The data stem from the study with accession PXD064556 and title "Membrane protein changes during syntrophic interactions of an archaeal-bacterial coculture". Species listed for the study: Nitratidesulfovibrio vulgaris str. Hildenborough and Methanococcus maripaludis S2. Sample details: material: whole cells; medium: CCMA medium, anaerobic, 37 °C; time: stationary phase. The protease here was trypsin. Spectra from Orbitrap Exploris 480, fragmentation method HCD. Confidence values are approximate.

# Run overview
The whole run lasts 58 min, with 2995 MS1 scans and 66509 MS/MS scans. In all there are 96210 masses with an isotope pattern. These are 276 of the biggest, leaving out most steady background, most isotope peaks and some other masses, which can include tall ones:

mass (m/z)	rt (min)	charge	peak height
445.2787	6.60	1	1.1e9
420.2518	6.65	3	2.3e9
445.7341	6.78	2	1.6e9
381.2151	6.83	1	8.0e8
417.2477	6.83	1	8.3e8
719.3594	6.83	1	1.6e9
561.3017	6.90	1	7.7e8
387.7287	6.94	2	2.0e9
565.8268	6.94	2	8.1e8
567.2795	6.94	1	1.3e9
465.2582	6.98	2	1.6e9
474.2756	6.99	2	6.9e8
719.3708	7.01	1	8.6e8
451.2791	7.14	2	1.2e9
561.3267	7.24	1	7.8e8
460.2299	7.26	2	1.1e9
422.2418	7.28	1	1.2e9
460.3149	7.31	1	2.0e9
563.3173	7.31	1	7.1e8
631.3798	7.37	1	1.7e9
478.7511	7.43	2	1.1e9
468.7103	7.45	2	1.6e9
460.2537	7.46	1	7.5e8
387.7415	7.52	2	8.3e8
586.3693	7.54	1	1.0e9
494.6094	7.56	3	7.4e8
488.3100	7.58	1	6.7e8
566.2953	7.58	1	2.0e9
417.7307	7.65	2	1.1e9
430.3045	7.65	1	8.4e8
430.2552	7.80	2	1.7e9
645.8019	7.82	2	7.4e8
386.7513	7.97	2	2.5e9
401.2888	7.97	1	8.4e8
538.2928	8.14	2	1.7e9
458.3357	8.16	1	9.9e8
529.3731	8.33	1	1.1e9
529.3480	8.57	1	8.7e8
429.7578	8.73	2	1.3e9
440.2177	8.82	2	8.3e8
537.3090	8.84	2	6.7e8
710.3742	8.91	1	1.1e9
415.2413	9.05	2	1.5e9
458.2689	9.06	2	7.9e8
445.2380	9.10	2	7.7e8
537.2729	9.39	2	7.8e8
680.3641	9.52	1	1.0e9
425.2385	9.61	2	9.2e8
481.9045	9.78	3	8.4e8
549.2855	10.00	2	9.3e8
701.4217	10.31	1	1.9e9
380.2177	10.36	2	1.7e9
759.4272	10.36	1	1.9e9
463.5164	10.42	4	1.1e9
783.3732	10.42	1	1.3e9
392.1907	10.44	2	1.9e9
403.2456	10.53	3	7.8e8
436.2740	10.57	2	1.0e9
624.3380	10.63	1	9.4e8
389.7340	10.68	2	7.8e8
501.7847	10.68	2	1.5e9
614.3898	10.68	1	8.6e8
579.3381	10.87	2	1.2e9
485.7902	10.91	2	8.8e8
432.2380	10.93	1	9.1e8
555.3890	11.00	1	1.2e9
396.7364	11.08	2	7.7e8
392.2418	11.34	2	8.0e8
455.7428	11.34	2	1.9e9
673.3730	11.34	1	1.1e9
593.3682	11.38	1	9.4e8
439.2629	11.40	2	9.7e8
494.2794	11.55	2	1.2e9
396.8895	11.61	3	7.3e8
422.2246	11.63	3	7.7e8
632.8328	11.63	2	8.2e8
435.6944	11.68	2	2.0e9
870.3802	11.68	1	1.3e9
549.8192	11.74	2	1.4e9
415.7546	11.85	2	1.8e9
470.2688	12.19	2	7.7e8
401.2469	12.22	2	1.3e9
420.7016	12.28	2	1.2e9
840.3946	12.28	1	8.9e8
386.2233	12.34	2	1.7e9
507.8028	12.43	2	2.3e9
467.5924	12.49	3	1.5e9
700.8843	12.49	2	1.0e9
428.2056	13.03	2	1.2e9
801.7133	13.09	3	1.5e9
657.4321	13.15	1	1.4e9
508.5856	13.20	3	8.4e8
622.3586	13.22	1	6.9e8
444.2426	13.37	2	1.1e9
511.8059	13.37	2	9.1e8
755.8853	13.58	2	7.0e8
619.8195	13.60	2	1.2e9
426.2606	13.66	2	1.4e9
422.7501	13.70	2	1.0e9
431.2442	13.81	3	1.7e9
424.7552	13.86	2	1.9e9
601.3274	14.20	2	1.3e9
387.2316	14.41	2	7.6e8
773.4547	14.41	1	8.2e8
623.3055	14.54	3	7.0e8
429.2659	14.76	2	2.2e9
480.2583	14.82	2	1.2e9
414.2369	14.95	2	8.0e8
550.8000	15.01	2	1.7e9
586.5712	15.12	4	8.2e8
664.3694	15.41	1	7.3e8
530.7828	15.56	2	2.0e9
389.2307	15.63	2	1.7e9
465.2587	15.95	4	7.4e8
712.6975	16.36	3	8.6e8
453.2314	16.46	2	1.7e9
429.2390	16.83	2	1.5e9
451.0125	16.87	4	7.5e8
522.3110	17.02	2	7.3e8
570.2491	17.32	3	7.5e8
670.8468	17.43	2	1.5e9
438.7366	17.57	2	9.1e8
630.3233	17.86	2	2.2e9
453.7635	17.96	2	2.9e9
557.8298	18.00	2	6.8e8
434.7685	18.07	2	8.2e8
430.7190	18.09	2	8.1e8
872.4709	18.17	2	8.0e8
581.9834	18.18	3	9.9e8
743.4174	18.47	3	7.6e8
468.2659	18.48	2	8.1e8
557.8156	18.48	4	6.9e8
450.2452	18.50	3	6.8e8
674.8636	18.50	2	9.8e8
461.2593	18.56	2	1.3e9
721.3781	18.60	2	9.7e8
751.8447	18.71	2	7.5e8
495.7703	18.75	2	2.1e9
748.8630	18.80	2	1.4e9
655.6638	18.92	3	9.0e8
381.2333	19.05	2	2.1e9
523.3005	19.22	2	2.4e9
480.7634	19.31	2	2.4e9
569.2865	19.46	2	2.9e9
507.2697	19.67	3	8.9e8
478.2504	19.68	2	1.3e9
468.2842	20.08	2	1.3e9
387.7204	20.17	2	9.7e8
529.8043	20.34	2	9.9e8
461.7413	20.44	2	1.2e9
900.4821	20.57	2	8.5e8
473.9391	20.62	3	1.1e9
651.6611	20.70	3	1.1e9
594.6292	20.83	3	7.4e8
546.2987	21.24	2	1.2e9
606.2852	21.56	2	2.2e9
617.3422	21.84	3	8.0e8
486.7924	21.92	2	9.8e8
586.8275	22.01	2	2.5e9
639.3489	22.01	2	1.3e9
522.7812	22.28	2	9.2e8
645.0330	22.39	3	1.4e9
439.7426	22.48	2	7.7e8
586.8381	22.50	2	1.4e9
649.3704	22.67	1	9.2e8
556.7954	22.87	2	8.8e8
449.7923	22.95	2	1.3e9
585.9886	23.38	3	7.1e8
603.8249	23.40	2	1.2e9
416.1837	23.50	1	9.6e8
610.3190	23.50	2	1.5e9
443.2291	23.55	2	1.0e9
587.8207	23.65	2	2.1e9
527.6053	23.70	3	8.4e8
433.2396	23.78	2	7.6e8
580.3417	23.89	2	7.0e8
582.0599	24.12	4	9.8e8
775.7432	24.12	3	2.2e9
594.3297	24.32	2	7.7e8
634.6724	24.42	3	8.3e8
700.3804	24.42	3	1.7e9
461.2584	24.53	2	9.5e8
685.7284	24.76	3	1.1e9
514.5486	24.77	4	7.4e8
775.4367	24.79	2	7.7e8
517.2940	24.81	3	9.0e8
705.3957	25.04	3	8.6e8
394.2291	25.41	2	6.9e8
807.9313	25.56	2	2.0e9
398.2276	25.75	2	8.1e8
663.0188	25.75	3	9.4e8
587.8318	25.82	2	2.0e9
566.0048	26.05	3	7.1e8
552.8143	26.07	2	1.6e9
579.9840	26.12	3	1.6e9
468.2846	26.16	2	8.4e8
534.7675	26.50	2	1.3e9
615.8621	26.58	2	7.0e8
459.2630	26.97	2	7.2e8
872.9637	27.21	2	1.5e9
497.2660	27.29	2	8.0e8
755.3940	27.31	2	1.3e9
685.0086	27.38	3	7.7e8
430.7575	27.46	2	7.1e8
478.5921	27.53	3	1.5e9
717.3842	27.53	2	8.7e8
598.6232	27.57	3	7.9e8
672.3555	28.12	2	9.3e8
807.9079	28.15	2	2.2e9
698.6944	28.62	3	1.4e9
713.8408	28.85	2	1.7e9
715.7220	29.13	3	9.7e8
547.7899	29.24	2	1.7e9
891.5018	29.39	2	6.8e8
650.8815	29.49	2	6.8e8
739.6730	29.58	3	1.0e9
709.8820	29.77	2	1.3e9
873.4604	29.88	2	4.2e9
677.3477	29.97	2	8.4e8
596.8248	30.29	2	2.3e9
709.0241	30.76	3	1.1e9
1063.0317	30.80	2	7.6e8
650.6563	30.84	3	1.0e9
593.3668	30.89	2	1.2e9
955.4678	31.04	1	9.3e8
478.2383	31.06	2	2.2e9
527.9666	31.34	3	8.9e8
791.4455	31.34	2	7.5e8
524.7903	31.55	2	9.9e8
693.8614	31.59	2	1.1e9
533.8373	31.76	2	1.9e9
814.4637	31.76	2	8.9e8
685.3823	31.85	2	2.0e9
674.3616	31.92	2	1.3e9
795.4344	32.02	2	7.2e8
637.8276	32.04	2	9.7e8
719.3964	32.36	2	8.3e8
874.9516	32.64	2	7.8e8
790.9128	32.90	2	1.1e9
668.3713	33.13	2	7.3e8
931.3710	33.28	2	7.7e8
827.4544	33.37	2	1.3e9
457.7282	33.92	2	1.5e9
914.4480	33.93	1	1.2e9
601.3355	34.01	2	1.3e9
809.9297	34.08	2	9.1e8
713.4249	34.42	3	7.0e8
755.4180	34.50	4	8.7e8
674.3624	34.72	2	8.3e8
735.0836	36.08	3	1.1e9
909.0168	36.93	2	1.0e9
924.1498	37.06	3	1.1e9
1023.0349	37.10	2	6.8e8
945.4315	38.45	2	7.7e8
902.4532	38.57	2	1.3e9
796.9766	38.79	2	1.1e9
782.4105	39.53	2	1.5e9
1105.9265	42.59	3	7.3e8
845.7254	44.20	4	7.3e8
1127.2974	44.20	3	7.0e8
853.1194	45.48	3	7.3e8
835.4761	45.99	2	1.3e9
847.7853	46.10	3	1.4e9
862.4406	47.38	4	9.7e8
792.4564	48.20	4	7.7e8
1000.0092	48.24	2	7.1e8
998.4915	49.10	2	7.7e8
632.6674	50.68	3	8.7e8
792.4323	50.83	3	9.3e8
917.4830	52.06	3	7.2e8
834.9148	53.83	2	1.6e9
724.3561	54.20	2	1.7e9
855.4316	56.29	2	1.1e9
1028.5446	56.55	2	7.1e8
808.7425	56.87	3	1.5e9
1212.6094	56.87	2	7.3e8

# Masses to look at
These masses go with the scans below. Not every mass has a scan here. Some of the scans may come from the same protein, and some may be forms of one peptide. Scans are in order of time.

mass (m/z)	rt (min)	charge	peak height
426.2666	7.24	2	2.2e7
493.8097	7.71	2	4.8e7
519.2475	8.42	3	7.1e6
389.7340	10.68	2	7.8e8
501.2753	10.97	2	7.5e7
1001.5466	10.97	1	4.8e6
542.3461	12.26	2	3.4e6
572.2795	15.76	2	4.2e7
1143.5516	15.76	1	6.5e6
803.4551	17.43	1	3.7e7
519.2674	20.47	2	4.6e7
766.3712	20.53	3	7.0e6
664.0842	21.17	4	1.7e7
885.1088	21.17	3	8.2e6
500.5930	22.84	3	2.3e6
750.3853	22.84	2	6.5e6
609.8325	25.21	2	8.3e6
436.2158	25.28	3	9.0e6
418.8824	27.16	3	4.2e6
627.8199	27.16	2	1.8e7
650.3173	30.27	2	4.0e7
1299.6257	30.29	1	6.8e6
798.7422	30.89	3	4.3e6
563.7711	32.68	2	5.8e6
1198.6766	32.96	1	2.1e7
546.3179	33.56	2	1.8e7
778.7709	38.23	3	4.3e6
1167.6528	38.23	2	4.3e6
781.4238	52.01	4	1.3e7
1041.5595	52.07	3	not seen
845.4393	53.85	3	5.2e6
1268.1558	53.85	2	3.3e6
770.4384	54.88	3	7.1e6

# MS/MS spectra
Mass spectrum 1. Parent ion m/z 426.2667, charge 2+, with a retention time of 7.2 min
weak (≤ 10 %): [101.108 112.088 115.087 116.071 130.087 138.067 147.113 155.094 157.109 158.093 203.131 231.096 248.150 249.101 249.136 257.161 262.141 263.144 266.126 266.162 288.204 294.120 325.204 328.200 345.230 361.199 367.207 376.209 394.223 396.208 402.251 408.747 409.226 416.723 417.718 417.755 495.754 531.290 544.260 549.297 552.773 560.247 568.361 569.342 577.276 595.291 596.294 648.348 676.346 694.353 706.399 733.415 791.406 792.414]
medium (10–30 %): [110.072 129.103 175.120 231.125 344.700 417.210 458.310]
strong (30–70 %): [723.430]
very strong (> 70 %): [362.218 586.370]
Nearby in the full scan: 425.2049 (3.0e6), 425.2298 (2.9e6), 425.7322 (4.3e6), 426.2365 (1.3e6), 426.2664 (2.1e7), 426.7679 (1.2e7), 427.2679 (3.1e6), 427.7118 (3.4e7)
Fragment annotation: a1 101.108; imm. H 110.072; imm. R-NH3 112.088; y1-H2O 157.109; y1-NH3 158.093; y1 175.120; b2-H2O 248.150; b2-NH3 249.136; int. HQ 266.126; b2 266.162; y2 288.204; y3-NH3 328.200; y3 345.230; y6++ 362.218; b3-H2O 376.209; b3 394.223; p-NH3++ 417.755; y4 458.310; y5-NH3 569.342; y5 586.370; y6-NH3 706.399; y6 723.430
Proposed peptide: KHQIGIR
Est. probability: 0.99
Close rivals: n/a

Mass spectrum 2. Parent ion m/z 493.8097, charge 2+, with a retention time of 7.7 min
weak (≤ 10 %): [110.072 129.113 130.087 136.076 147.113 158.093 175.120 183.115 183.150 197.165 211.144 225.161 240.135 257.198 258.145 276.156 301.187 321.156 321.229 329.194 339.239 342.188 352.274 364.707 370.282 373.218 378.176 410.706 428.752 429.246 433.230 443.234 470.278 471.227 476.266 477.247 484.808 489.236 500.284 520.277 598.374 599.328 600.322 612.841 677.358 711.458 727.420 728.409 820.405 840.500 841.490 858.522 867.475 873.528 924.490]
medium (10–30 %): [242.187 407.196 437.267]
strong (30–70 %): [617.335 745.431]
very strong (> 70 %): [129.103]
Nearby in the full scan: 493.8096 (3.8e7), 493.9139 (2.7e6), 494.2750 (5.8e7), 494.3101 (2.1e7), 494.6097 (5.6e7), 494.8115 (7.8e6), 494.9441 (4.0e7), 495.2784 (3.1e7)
Fragment annotation: y1-H2O 129.103; y1-NH3 130.087; y1 147.113; int. PI-CO 183.150; int. PI 211.144; b2-NH3 225.161; b2 242.187; int. KK 257.198; y2-H2O 258.145; y2 276.156; int. KPI 339.239; int. PIM 342.188; b3-H2O 352.274; y6-NH3++ 364.707; b3 370.282; y6++ 373.218; y3 407.196; y7-NH3++ 428.752; y7++ 437.267; int. KPIM 470.278; int. PIME 471.227; p-H2O++ 484.808; y4 520.277; y5-H2O 599.328; y5 617.335; b6 711.458; y6-H2O 727.420; y6-NH3 728.409; y6 745.431; b7 840.500; y7 873.528
Proposed peptide: LKKPIMEK
Est. probability: 0.99
Close rivals: n/a

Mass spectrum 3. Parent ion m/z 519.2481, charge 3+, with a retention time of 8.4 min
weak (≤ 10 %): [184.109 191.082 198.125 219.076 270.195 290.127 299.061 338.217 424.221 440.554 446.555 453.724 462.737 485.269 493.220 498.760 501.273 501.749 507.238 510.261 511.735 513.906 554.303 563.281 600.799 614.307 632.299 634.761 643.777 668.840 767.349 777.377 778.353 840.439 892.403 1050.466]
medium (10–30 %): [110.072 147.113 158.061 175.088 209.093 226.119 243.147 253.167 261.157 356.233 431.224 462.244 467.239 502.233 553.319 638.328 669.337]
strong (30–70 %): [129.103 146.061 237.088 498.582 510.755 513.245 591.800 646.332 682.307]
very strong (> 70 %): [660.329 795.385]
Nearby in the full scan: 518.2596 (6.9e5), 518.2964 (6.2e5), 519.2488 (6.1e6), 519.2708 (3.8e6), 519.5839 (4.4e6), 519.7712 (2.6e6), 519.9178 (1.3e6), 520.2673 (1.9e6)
Fragment annotation: none
Proposed peptide: no reliable match

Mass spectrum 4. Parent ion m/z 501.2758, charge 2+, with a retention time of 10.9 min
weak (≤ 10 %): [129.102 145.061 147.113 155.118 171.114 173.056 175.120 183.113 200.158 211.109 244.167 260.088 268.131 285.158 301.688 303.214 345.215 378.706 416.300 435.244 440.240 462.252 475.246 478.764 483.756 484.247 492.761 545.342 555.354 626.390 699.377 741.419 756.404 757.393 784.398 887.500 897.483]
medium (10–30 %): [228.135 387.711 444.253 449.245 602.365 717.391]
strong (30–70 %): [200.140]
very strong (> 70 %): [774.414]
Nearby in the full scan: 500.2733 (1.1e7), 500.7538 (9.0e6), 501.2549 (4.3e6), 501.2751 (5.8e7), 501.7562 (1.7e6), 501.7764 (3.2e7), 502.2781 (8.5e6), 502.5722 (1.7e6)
Fragment annotation: int. GD-CO 145.061; int. LG 171.114; int. GD 173.056; y1 175.120; a2 200.140; b2-NH3 211.109; b2 228.135; b3-NH3 268.131; b3 285.158; y5++ 301.688; y2 303.214; y7-H2O++ 378.706; y7++ 387.711; y3 416.300; y8-H2O++ 435.244; y8++ 444.253; p-NH3++ 492.761; y4 545.342; y5 602.365; y6-H2O 699.377; y6 717.391; y7-H2O 756.404; y7-NH3 757.393; y7 774.414; y8 887.500
Proposed peptide: NLGDGELKR
Est. probability: 0.99
Close rivals: n/a

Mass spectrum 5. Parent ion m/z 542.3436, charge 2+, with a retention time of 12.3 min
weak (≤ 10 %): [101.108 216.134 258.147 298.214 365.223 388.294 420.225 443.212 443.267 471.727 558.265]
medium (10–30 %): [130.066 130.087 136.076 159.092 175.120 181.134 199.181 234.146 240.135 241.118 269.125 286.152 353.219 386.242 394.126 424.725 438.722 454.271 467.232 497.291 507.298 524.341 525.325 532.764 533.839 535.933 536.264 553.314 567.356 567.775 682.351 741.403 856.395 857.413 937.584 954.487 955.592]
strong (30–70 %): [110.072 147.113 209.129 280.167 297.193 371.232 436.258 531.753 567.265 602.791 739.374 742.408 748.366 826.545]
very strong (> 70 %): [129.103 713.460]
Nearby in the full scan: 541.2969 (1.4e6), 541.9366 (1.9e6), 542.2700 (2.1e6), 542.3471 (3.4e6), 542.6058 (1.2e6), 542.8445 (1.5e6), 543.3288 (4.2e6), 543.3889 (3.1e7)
Fragment annotation: a1 101.108; y1-H2O 129.103; y1-NH3 130.087; y1 147.113; b2-H2O 240.135; b2-NH3 241.118; b2 258.147; b3-H2O 353.219; b3 371.232; y3 388.294; int. PIDK 454.271; int. PIDKL 567.356; y6 713.460; y7 826.545; b8 937.584; y8 955.592
Proposed peptide: KEIPIDKLK
Est. probability: 0.99
Close rivals: n/a
Probably mixed in: ERPAVEGHGEAAWSK, charge 3, m/z 541.94; its peaks: y2 234.146; b2 286.152; y3 420.225; b5 553.314; b7 739.374; y7 748.366

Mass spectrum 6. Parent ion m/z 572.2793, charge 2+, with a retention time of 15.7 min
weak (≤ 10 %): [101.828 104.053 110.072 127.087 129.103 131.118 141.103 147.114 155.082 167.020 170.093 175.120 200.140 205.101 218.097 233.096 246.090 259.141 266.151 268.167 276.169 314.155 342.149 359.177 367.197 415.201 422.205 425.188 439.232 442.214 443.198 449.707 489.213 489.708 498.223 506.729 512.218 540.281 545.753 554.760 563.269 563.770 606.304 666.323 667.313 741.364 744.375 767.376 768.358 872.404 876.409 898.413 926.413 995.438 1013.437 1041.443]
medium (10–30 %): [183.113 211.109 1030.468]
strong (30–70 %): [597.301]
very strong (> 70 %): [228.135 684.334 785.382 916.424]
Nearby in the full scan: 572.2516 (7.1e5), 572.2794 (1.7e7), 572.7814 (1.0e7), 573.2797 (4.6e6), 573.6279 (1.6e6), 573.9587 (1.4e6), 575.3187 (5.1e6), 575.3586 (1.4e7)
Fragment annotation: imm. M 104.053; y1 175.120; a2 200.140; int. MT-CO 205.101; b2-NH3 211.109; int. NM-CO 218.097; b2 228.135; int. MT 233.096; int. NM 246.090; y2-NH3 259.141; y2 276.169; b3-NH3 342.149; b3 359.177; y3-NH3 422.205; y3 439.232; b4-H2O 442.214; b4-NH3 443.198; y8-H2O++ 449.707; y9-H2O++ 506.729; y4 540.281; p-H2O++ 563.269; p-NH3++ 563.770; y5 597.301; y6-H2O 666.323; y6-NH3 667.313; y6 684.334; y7-H2O 767.376; y7-NH3 768.358; y7 785.382; y8-H2O 898.413; y8 916.424; y9-NH3 1013.437; y9 1030.468
Proposed peptide: LNMTSGTYTR
Est. probability: 0.99
Close rivals: n/a

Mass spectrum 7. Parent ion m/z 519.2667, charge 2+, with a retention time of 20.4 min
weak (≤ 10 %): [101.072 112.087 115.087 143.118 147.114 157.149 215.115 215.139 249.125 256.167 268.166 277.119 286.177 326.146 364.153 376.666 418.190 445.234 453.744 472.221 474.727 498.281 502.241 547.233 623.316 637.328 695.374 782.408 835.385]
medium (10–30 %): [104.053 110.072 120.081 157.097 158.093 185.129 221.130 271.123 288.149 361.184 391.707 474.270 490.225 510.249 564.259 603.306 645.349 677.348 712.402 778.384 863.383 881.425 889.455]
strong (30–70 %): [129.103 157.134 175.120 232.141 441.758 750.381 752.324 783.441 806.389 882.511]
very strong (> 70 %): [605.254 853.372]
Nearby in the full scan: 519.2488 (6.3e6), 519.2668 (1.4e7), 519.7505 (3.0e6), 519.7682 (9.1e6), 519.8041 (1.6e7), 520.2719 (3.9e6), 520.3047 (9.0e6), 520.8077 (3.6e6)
Fragment annotation: imm. M 104.053; imm. R-NH3 112.087; imm. F 120.081; y1-NH3 158.093; y1 175.120; y2-NH3 215.115; y2 232.141; b2-NH3 271.123; b2 288.149; y3 361.184; b3-NH3 418.190; y7-NH3++ 445.234; y7++ 453.744; y4 474.270; b4-NH3 547.233; b4 564.259; y5 603.306; b5 677.348; y6 750.381; b6 806.389; y7-NH3 889.455
Proposed peptide: MRFELEGR
Est. probability: 0.99
Close rivals: n/a
Probably mixed in: ALTFDEADR, charge 2, m/z 519.25; its peaks: b2 185.129; b3 286.177; y4 490.225; y5 605.254; y6 752.324; y7 853.372; b8 863.383

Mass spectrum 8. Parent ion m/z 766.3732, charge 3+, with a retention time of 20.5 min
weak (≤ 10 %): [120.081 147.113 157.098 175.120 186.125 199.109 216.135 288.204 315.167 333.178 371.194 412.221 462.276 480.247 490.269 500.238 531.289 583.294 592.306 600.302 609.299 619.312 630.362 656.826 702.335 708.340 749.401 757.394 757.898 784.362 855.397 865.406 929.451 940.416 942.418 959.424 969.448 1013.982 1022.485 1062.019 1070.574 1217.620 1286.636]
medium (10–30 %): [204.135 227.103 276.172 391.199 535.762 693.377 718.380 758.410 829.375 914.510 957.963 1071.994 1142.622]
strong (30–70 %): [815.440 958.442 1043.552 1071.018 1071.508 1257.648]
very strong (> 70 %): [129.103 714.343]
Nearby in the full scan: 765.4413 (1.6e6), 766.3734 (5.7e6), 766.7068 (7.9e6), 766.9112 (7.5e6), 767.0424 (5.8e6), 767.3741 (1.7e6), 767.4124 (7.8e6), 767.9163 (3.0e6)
Fragment annotation: imm. F 120.081; a2 129.103; y1 147.113; b2 157.098; y2-H2O 186.125; y2 204.135; y3-H2O 315.167; y3 333.178; int. PEGK 412.221; y4 480.247; y10++ 600.302; y19+++ 714.343; y7 829.375; y15++ 865.406; y16++ 929.451; y8-H2O 940.416; y17++ 957.963; y18++ 1022.485; y19++ 1071.018; y9 1071.508; y11 1286.636
Proposed peptide: GVPEGKENEASKIEGYEFEGK
Est. probability: 0.99
Close rivals: n/a
Probably mixed in: FKDVEVGQVNEIR, charge 2, m/z 766.91; its peaks: y1 175.120; b2 276.172; y2 288.204; b3 391.199; b4 490.269; y4 531.289; b5 619.312; y5 630.362; b6 718.380; y7 815.440; y8 914.510; y9 1043.552; y10 1142.622; y11 1257.648

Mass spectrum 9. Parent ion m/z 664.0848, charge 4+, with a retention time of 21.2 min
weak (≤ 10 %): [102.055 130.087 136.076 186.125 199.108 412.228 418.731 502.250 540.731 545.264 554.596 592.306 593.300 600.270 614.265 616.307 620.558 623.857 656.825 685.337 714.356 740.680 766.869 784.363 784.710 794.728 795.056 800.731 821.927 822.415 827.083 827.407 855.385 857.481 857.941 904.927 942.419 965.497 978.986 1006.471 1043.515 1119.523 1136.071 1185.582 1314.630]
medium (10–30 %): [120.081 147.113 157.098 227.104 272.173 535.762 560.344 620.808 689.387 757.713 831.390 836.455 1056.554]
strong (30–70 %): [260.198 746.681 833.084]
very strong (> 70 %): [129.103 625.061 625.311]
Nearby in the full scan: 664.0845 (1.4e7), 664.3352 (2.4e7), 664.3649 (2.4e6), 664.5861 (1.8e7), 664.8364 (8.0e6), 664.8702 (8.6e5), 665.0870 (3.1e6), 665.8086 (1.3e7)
Relative to scan 8, the neutral mass is about 356.21 Da heavier. The peaks in common include that scan's b2 and y1. Shifted by that mass, divided by the ion's charge: that scan's y2 to 560.344 (y5 here), y3 to 689.387 (y6 here), y4 to 836.455 (y7 here), y7 to 1185.582 (y10 here), y15++ to 1043.515 (y18++ here).
Fragment annotation: imm. E 102.055; imm. F 120.081; a2 129.103; y1-NH3 130.087; imm. Y 136.076; y1 147.113; b2 157.098; int. GK 186.125; int. PE-CO 199.108; int. PE 227.104; y2 260.198; y7++ 418.731; y5 560.344; y10++ 593.300; y22++++ 625.061; y22++++ isotope 625.311; y6 689.387; y12++ 714.356; y20+++ 757.713; y21+++ 800.731; y14++ 821.927; y22+++ 833.084; y7 836.455; y8 965.497; y17++ 978.986; y18++ 1043.515; y20++ 1136.071; y10 1185.582; y11 1314.630
Proposed peptide: GVPEGKENEASKIEGYEFEGKDLK
Est. probability: 0.99
Close rivals: n/a

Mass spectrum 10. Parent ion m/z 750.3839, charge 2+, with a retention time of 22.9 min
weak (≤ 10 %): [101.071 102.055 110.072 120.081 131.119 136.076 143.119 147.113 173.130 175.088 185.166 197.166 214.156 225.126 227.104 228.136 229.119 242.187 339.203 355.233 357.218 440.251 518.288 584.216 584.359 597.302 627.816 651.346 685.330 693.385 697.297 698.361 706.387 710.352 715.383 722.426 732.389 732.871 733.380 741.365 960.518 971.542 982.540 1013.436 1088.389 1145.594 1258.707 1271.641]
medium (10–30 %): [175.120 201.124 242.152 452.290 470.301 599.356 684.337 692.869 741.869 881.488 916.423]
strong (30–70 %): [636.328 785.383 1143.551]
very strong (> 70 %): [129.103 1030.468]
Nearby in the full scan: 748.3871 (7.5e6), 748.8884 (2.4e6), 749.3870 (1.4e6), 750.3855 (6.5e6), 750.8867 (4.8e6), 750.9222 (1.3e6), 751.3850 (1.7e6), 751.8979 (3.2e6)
Against scan 6, the neutral mass is about 356.21 Da heavier. The peaks in common include scan 6's y1, y5, y6, y7, y8 and y9. Moved by the same mass: scan 6's b3 to 715.383 (b6 here).
Fragment annotation: imm. Y 136.076; y1 175.120; a2 201.124; int. LN 228.136; b2 229.119; int. LK 242.187; b3-H2O 339.203; b3 357.218; b4-H2O 452.290; b4 470.301; y5 597.302; y11-NH3++ 627.816; y11++ 636.328; y6 684.337; y12++ 692.869; b6-NH3 698.361; b6 715.383; p-NH3++ 741.869; y7 785.383; y8 916.423; y9-NH3 1013.436; y9 1030.468; y10 1143.551; y11 1271.641
Proposed peptide: DLKLNMTSGTYTR
Est. probability: 0.99
Close rivals: n/a

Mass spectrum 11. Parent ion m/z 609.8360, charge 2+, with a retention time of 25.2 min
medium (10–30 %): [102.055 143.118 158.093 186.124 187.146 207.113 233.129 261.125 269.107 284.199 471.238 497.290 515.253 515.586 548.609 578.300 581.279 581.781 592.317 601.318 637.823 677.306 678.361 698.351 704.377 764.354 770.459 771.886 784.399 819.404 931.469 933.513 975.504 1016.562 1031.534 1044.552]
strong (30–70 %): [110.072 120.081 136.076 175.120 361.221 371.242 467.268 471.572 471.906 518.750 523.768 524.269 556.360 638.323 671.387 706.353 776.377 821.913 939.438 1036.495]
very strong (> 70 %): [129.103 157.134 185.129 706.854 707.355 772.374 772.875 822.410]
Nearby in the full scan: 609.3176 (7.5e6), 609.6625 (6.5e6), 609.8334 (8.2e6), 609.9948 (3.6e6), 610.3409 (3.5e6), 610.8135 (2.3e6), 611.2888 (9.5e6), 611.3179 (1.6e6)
Fragment annotation: imm. E 102.055; imm. F 120.081; a2 143.118; y1-NH3 158.093; y1 175.120; y7++ 467.268; p-NH3++ 601.318; b6-NH3 638.323; y5 678.361; b7 784.399; b8 931.469; a9 1016.562; y8-NH3 1031.534; b9 1044.552
Proposed peptide: GLDRVNEFLR
Est. probability: 0.99
Close rivals: n/a

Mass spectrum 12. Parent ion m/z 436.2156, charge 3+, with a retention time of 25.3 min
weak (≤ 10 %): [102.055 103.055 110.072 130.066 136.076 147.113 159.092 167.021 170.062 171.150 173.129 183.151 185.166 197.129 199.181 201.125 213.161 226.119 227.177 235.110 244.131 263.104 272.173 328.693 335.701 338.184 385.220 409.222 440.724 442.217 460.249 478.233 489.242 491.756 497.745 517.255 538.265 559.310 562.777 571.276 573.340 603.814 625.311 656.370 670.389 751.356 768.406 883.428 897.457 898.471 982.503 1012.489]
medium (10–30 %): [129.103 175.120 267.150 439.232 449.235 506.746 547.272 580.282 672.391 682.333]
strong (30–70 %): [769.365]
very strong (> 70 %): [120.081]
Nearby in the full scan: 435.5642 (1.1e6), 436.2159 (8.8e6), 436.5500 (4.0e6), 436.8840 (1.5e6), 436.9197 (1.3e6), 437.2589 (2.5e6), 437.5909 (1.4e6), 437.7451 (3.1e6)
Fragment annotation: imm. F 120.081; imm. Y 136.076; imm. W 159.092; y1 175.120; int. FD-CO 235.110; int. DK 244.131; int. FD 263.104; a2 267.150; y2 338.184; y3 439.232; y7-NH3++ 440.724; y7++ 449.235; int. FDKS 478.233; y8-H2O++ 497.745; y8++ 506.746; b4 538.265; y9-H2O++ 571.276; y9++ 580.282; y4 625.311; y6-H2O 751.356; y6 769.365; y7 897.457; y8 1012.489
Proposed peptide: FFDKSGWTYR
Est. probability: 0.99
Close rivals: n/a

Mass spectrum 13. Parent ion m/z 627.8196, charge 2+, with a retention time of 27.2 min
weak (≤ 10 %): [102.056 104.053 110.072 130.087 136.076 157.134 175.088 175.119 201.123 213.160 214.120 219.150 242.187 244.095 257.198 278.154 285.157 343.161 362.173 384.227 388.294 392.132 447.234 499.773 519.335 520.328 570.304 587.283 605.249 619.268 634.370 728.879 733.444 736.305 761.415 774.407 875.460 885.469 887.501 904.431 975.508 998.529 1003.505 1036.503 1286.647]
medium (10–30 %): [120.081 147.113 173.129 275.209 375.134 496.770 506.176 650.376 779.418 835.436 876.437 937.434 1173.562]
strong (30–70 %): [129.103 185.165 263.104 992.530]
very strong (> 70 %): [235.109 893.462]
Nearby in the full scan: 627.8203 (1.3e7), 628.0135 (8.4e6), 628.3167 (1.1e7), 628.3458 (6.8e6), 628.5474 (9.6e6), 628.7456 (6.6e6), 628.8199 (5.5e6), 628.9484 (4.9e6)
Fragment annotation: imm. E 102.056; imm. M 104.053; imm. F 120.081; y1-H2O 129.103; y1-NH3 130.087; y1 147.113; int. VN 214.120; a2 235.109; int. IK 242.187; int. NE 244.095; y2-H2O 257.198; b2 263.104; y2 275.209; int. VNE 343.161; b3 362.173; int. NEM 375.134; y3 388.294; int. EMM 392.132; y7++ 447.234; y8++ 496.770; int. NEMM 506.176; y4 519.335; y9++ 570.304; y5 650.376; b6 736.305; y6-H2O 761.415; y6 779.418; y7-H2O 875.460; y7-NH3 876.437; y7 893.462; y8-NH3 975.508; y8 992.530
Proposed peptide: DFVNEMMIKK
Est. probability: 0.99
Close rivals: n/a
Probably mixed in: LVGGVAVIHVGAATETEMK, charge 3, m/z 628.01; its peaks: b2 213.160; y2 278.154; y9 937.434; y10 1036.503; y11 1173.562; y12 1286.647

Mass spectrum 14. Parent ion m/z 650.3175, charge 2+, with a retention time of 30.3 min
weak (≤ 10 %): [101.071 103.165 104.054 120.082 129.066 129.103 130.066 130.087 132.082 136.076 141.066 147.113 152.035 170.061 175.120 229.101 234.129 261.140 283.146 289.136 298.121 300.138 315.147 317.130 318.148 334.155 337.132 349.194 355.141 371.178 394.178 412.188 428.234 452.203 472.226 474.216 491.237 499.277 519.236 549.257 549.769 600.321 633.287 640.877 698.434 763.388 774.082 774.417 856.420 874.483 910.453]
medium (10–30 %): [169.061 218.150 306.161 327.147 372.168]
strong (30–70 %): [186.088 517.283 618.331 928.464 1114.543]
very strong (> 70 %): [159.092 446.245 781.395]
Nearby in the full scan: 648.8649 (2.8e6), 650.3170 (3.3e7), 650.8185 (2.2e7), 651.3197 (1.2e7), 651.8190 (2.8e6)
Fragment annotation: imm. Q 101.071; imm. M 104.054; imm. F 120.082; y1-H2O 129.103; y1-NH3 130.087; imm. Y 136.076; y1 147.113; imm. W 159.092; b2-NH3 169.061; b2 186.088; y2 218.150; int. PM 229.101; int. APM 300.138; int. WF-CO 306.161; int. QW 315.147; int. WF 334.155; y3 349.194; b3-NH3 355.141; int. APMA 371.178; b3 372.168; int. FYT-H2O 394.178; int. FYT 412.188; y4-H2O 428.234; y4 446.245; y5 517.283; b4 519.236; y9-NH3++ 549.257; y6-H2O 600.321; y6 618.331; y7-H2O 763.388; y7 781.395; y8-H2O 910.453; y8 928.464; y9 1114.543
Proposed peptide: GQWFYTAPMAK
Est. probability: 0.99
Close rivals: n/a

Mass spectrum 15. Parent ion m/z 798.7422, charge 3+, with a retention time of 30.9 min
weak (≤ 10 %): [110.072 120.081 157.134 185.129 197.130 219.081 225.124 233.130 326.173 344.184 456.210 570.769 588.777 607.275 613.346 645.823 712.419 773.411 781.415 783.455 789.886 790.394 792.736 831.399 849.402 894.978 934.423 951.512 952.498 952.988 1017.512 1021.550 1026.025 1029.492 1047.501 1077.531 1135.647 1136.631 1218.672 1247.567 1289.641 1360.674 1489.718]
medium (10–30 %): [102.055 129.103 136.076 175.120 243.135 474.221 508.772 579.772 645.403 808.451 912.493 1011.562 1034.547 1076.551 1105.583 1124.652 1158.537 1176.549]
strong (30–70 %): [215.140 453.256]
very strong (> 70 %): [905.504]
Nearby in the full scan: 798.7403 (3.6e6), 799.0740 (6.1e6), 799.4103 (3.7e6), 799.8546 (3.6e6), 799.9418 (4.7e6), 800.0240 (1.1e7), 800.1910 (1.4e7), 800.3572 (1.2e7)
Fragment annotation: a1 102.055; imm. F 120.081; imm. Y 136.076; int. LA-CO 157.134; y1 175.120; int. LA 185.129; a2 215.140; b2-H2O 225.124; b2 243.135; b3-H2O 326.173; b3 344.184; y7++ 453.256; int. DKDP 456.210; y8-H2O++ 508.772; b10-H2O++ 579.772; b10++ 588.777; y13++ 773.411; p-H2O+++ 792.736; y6 808.451; b7-H2O 831.399; b7 849.402; y15++ 894.978; y7 905.504; y16++ 952.498; y8-NH3 1017.512; y17++ 1026.025; b9-H2O 1029.492; y8 1034.547; b9 1047.501; y18++ 1076.551; y9 1105.583; b10-H2O 1158.537; b10 1176.549; y10 1218.672; b11 1289.641; b12 1360.674; b13 1489.718
Proposed peptide: EITFDKDPTELAEPYGWVKR
Est. probability: 0.99
Close rivals: n/a

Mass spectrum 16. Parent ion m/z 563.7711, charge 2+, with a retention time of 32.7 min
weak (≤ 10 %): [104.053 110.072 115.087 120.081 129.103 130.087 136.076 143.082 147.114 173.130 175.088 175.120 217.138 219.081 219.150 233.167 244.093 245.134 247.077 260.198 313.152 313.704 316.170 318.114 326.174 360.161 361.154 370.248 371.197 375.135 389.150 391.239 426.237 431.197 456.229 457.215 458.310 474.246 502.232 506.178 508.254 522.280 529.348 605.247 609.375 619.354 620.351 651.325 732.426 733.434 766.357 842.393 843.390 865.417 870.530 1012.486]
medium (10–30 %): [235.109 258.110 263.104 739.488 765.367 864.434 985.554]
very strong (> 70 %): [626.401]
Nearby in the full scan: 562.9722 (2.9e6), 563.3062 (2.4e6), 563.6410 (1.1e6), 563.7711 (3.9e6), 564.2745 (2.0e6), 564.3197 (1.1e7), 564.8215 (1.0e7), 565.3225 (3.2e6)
Compared with scan 13, the neutral mass is about 128.10 Da lighter. The peaks in common include scan 13's b2 and y1. Shifted by that mass: that scan's y3 to 260.198 (y2 here), y4 to 391.239 (y3 here), y5 to 522.280 (y4 here), y6 to 651.325 (y5 here), y7 to 765.367 (y6 here).
Fragment annotation: imm. M 104.053; imm. F 120.081; y1-H2O 129.103; y1-NH3 130.087; y1 147.114; a2 235.109; y2 260.198; b2 263.104; int. NEM 375.135; y3 391.239; int. NEMM 506.178; y4 522.280; y5 651.325; y6 765.367; y7 864.434
Proposed peptide: DFVNEMMIK
Est. probability: 0.99
Close rivals: n/a
Probably mixed in: AADMLPAGLLR, charge 2, m/z 564.32; its peaks: b2 143.082; y1 175.120; b3 258.110; b4 389.150; y4 458.310; b5 502.232; y5 529.348; y6 626.401; y7 739.488; y8 870.530; y9 985.554

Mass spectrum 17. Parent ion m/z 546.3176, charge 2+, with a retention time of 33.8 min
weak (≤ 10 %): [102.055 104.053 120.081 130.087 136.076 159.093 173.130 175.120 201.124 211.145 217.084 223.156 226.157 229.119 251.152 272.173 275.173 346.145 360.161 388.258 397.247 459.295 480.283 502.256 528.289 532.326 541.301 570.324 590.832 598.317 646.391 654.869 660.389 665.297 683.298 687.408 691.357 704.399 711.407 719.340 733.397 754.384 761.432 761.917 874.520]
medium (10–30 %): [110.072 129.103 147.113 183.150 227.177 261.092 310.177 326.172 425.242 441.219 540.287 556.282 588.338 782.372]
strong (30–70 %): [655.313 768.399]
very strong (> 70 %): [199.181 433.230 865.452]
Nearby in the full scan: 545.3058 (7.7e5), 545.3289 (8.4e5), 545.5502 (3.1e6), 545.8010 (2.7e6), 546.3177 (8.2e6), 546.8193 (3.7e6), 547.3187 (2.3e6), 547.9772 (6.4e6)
Fragment annotation: imm. M 104.053; y1-H2O 129.103; y1-NH3 130.087; imm. Y 136.076; y1 147.113; int. IP-CO 183.150; a2 199.181; int. LD-CO 201.124; int. IP 211.145; b2 227.177; int. LD 229.119; y2 310.177; int. PLD 326.172; int. DVM 346.145; int. PLDV 425.242; y7++ 433.230; y3 441.219; y4 540.287; int. PLDVM 556.282; y5 655.313; y6 768.399; y7 865.452
Proposed peptide: LIPLDVMYK
Est. probability: 0.99
Close rivals: n/a

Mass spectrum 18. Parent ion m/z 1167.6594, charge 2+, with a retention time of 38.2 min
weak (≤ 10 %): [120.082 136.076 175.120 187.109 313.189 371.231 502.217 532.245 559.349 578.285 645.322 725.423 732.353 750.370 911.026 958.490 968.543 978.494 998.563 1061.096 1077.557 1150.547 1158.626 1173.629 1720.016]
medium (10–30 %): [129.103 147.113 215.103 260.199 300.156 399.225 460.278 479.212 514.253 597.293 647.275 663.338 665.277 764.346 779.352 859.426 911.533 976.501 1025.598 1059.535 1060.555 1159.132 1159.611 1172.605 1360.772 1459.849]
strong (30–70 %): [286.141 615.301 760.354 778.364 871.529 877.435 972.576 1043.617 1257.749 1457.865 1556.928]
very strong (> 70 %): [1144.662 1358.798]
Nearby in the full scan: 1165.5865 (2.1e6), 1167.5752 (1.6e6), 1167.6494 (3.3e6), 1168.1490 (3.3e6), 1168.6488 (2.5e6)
Fragment annotation: y1-H2O 129.103; imm. Y 136.076; y1 147.113; a2 187.109; b2 215.103; y2 260.199; b3 286.141; int. AID 300.156; int. PSK 313.189; y3-H2O 371.231; b4 399.225; y4 460.278; int. DTYV 479.212; b5 514.253; y5 559.349; b6-H2O 597.293; b6 615.301; a7 750.370; b7-H2O 760.354; b7 778.364; b8-H2O 859.426; y8 871.529; b8 877.435; y17++ 911.026; y17++ isotope 911.533; b9-H2O 958.490; y18++ 968.543; y9 972.576; b9 976.501; y10-H2O 1025.598; y10 1043.617; b10-H2O 1059.535; b10 1077.557; y11 1144.662; p-NH3++ 1159.132; y12 1257.749; y13 1358.798; y14 1457.865; y15 1556.928
Proposed peptide: DVAIDTYVVTITATPSKVAELK
Est. probability: 0.90
Close rivals: n/a

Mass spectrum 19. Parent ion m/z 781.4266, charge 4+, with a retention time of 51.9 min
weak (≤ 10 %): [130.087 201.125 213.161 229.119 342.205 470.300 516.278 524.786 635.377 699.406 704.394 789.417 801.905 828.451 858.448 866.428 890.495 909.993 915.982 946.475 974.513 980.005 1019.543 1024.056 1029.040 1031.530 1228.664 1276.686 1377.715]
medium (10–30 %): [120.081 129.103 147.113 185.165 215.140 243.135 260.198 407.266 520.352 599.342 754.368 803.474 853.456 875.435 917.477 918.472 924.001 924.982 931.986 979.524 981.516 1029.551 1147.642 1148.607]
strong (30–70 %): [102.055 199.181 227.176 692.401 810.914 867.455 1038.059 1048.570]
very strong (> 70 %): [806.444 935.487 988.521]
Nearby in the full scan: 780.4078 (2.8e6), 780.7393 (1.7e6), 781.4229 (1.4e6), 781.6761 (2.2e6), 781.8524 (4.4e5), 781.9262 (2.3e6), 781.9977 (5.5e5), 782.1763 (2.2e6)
Fragment annotation: imm. E 102.055; imm. F 120.081; y1-H2O 129.103; y1-NH3 130.087; y1 147.113; int. VL-CO 185.165; a2 199.181; int. DI-CO 201.125; int. VL 213.161; int. IE-CO 215.140; b2 227.176; int. DI 229.119; int. IE 243.135; y2 260.198; int. DII 342.205; y3 407.266; int. KDII 470.300; y9-NH3++ 516.278; y4 520.352; y9++ 524.786; y5 635.377; y6 692.401; b6 704.394; y7-NH3 789.417; b14-H2O++ 801.905; b7 803.474; y7 806.444; b14++ 810.914; b15-H2O++ 858.448; b15++ 867.455; b8 890.495; y8-H2O 917.477; b16++ 924.001; y8 935.487; b17-H2O++ 979.524; b17-NH3++ 980.005; b17++ 988.521; b9 1019.543; b18-H2O++ 1029.040; b18-NH3++ 1029.551; b18++ 1038.059; y9 1048.570; y10 1147.642; y11 1276.686
Proposed peptide: IIFSKDVSEETQKDIIEVLENGDIFLK
Est. probability: 0.99
Close rivals: n/a

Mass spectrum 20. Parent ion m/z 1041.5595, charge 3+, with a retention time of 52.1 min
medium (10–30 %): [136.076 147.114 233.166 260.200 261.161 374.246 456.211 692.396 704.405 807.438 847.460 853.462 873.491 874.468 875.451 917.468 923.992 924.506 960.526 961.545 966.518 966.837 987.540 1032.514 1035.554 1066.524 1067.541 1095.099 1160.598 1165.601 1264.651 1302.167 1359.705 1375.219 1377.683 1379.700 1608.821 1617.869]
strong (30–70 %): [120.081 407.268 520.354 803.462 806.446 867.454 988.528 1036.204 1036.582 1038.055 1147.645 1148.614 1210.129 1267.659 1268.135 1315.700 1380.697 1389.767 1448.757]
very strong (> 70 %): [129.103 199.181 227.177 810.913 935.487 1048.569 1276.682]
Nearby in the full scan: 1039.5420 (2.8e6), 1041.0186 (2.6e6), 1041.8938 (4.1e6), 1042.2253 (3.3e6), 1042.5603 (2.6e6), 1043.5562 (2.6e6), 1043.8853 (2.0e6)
Same neutral mass as scan 19, in a different charge state and at about the same time. The peaks in common include that scan's y3, y4, y6, y7, y8, y9, y10 and y11.
Fragment annotation: imm. F 120.081; y1-H2O 129.103; y1 147.114; a2 199.181; b2 227.177; int. IF-CO 233.166; y2 260.200; int. IF 261.161; b3 374.246; y3 407.268; y4 520.354; y6 692.396; b6 704.405; b7 803.462; y7 806.446; b14++ 810.913; b15++ 867.454; y15++ 873.491; y8-H2O 917.468; b16++ 923.992; y8 935.487; b17++ 988.528; p-H2O+++ 1035.554; b18++ 1038.055; y9 1048.569; y10 1147.645; y20++ 1160.598; y21++ 1210.129; y22++ 1267.659; y11 1276.682; b23++ 1302.167; b12-H2O 1359.705; y24++ 1375.219; b12 1377.683; y12 1389.767; y25++ 1448.757; y14 1617.869
Proposed peptide: IIFSKDVSEETQKDIIEVLENGDIFLK
Est. probability: 0.99
Close rivals: n/a

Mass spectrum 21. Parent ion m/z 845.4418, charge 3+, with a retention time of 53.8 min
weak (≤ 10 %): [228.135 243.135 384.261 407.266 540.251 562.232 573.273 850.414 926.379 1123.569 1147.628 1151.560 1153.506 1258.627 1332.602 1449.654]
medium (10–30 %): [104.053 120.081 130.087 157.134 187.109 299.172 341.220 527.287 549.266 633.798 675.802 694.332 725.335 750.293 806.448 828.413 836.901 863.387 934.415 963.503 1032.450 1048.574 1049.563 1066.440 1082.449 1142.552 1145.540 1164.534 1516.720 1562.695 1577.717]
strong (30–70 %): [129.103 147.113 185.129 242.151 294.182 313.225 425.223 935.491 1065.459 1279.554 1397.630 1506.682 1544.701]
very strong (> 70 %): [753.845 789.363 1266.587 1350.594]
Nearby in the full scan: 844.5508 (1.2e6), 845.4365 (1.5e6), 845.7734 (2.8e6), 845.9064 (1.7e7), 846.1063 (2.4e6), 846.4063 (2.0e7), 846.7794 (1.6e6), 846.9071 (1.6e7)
Against scan 20, the neutral mass is about 588.35 Da lighter. The peaks in common include scan 20's y1, y3, y7, y8, y9 and y10. Moved by the same mass, divided by the ion's charge: that scan's b15++ to 573.273 (b10++ here).
Fragment annotation: imm. F 120.081; y1-H2O 129.103; y1-NH3 130.087; y1 147.113; a2 187.109; y3 407.266; b10++ 573.273; b12++ 694.332; y7 806.448; y8 935.491; b9 1032.450; y9 1048.574; b10 1145.540; y10 1147.628; b11 1258.627
Proposed peptide: DVSEETQKDIIEVLENGDIFLK
Est. probability: 0.90
Close rivals: n/a

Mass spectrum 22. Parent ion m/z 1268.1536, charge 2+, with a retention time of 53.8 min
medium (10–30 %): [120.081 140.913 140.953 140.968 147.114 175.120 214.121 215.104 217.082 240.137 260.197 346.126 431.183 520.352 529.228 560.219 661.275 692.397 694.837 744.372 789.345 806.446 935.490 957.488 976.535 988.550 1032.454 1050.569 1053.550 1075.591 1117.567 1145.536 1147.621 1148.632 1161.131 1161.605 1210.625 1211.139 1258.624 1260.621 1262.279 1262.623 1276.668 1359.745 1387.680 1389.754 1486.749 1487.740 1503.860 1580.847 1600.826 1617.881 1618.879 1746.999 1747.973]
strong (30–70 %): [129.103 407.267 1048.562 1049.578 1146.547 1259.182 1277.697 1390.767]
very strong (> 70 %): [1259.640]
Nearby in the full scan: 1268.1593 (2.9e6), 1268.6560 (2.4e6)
Fragment annotation: imm. F 120.081; y1-H2O 129.103; y1 147.114; b2 215.104; int. SE 217.082; y2 260.197; int. SEE 346.126; y3 407.267; b4 431.183; y4 520.352; b5 560.219; b6 661.275; y6 692.397; y7 806.446; y8 935.490; b9 1032.454; y9 1048.562; b10 1145.536; b10 isotope 1146.547; y10 1147.621; y10 isotope 1148.632; b11 1258.624; y11-NH3 1259.640; y11 1276.668; b12 1387.680; y12 1389.754; y12 isotope 1390.767; b13 1486.749; b13 isotope 1487.740; y14-NH3 1600.826; y14 1617.881; y14 isotope 1618.879
Proposed peptide: DVSEETQKDIIEVLENGDIFLK with an M+1 precursor
Est. probability: 0.98
Close rivals: n/a

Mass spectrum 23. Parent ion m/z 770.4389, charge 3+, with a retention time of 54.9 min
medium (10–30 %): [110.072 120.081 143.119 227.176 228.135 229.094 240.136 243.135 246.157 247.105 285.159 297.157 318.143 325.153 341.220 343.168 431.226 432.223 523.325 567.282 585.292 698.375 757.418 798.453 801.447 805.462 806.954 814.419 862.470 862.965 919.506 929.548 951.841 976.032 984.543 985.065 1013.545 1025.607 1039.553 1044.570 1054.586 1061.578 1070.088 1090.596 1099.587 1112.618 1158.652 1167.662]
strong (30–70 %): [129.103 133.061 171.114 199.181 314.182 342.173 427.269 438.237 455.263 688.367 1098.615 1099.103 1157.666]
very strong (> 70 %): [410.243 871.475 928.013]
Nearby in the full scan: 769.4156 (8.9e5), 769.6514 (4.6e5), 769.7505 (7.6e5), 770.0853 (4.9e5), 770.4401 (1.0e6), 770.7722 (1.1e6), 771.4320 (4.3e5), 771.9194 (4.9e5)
Fragment annotation: y1 133.061; a2 143.119; b2 171.114; int. LI-CO 199.181; int. LI 227.176; b3 228.135; y3-H2O 229.094; int. IE 243.135; y3 247.105; int. GNL 285.159; y4 318.143; b4-NH3 325.153; int. NLI 341.220; a5 427.269; y5 431.226; b5-NH3 438.237; b5 455.263; y7 688.367; y14++ 757.418; y8 801.447; y15++ 806.954; y16-H2O++ 862.470; y16-NH3++ 862.965; y16++ 871.475; y17-NH3++ 919.506; y17++ 928.013; y9 929.548; y18-NH3++ 976.032; b10 1039.553; y10 1044.570; y20-NH3++ 1061.578; y20++ 1070.088; y21++ 1098.615; y11 1157.666
Proposed peptide: LGGNLIEVDQILDKIKEIAGGN
Est. probability: 0.90
Close rivals: n/a

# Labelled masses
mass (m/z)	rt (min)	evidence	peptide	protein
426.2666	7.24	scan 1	KHQIGIR	serS
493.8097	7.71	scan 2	LKKPIMEK	serS
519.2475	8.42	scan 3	unlabelled	-
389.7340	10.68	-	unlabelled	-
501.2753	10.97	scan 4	NLGDGELKR	serS
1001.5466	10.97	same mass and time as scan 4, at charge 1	NLGDGELKR	serS
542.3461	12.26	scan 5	KEIPIDKLK	serS
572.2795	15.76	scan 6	LNMTSGTYTR	serS
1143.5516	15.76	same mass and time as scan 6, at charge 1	LNMTSGTYTR	serS
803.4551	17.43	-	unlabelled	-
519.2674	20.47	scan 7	MRFELEGR	serS
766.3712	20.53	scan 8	GVPEGKENEASKIEGYEFEGK	serS
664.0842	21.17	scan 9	GVPEGKENEASKIEGYEFEGKDLK	serS
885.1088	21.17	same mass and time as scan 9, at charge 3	GVPEGKENEASKIEGYEFEGKDLK	serS
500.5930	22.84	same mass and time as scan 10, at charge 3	DLKLNMTSGTYTR	serS
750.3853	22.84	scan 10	DLKLNMTSGTYTR	serS
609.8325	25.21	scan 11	GLDRVNEFLR	serS
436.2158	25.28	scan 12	FFDKSGWTYR	serS
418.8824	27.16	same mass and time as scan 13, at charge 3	DFVNEMMIKK	serS
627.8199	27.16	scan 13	DFVNEMMIKK	serS
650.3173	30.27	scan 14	GQWFYTAPMAK	serS
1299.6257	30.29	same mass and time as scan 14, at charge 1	GQWFYTAPMAK	serS
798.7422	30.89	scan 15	EITFDKDPTELAEPYGWVKR	serS
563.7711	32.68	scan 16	DFVNEMMIK	serS
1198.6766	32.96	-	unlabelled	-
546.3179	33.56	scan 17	LIPLDVMYK	serS
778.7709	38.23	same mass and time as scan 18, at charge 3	DVAIDTYVVTITATPSKVAELK	serS
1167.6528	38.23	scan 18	DVAIDTYVVTITATPSKVAELK	serS
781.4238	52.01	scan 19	IIFSKDVSEETQKDIIEVLENGDIFLK	serS
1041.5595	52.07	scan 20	IIFSKDVSEETQKDIIEVLENGDIFLK	serS
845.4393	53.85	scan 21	DVSEETQKDIIEVLENGDIFLK	serS
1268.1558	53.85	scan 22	DVSEETQKDIIEVLENGDIFLK with an M+1 precursor	serS
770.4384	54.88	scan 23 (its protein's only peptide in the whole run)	LGGNLIEVDQILDKIKEIAGGN	vorB (rests on one peptide)

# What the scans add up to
- Scans 1, 2, 4, 5, 6, 7, 8, 9, 10, 11, 12, 13, 14, 15, 16, 17, 18, 19, 20, 21 and 22: 19 peptides of Type-2 serine--tRNA ligase (serS, O30520, Methanococcus maripaludis). These scans cover residues 1-69, 77-84, 88-116, 138-146, 188-207, 212-222, 249-257, 283-300, 335-344 and 352-361 of its 514 residues.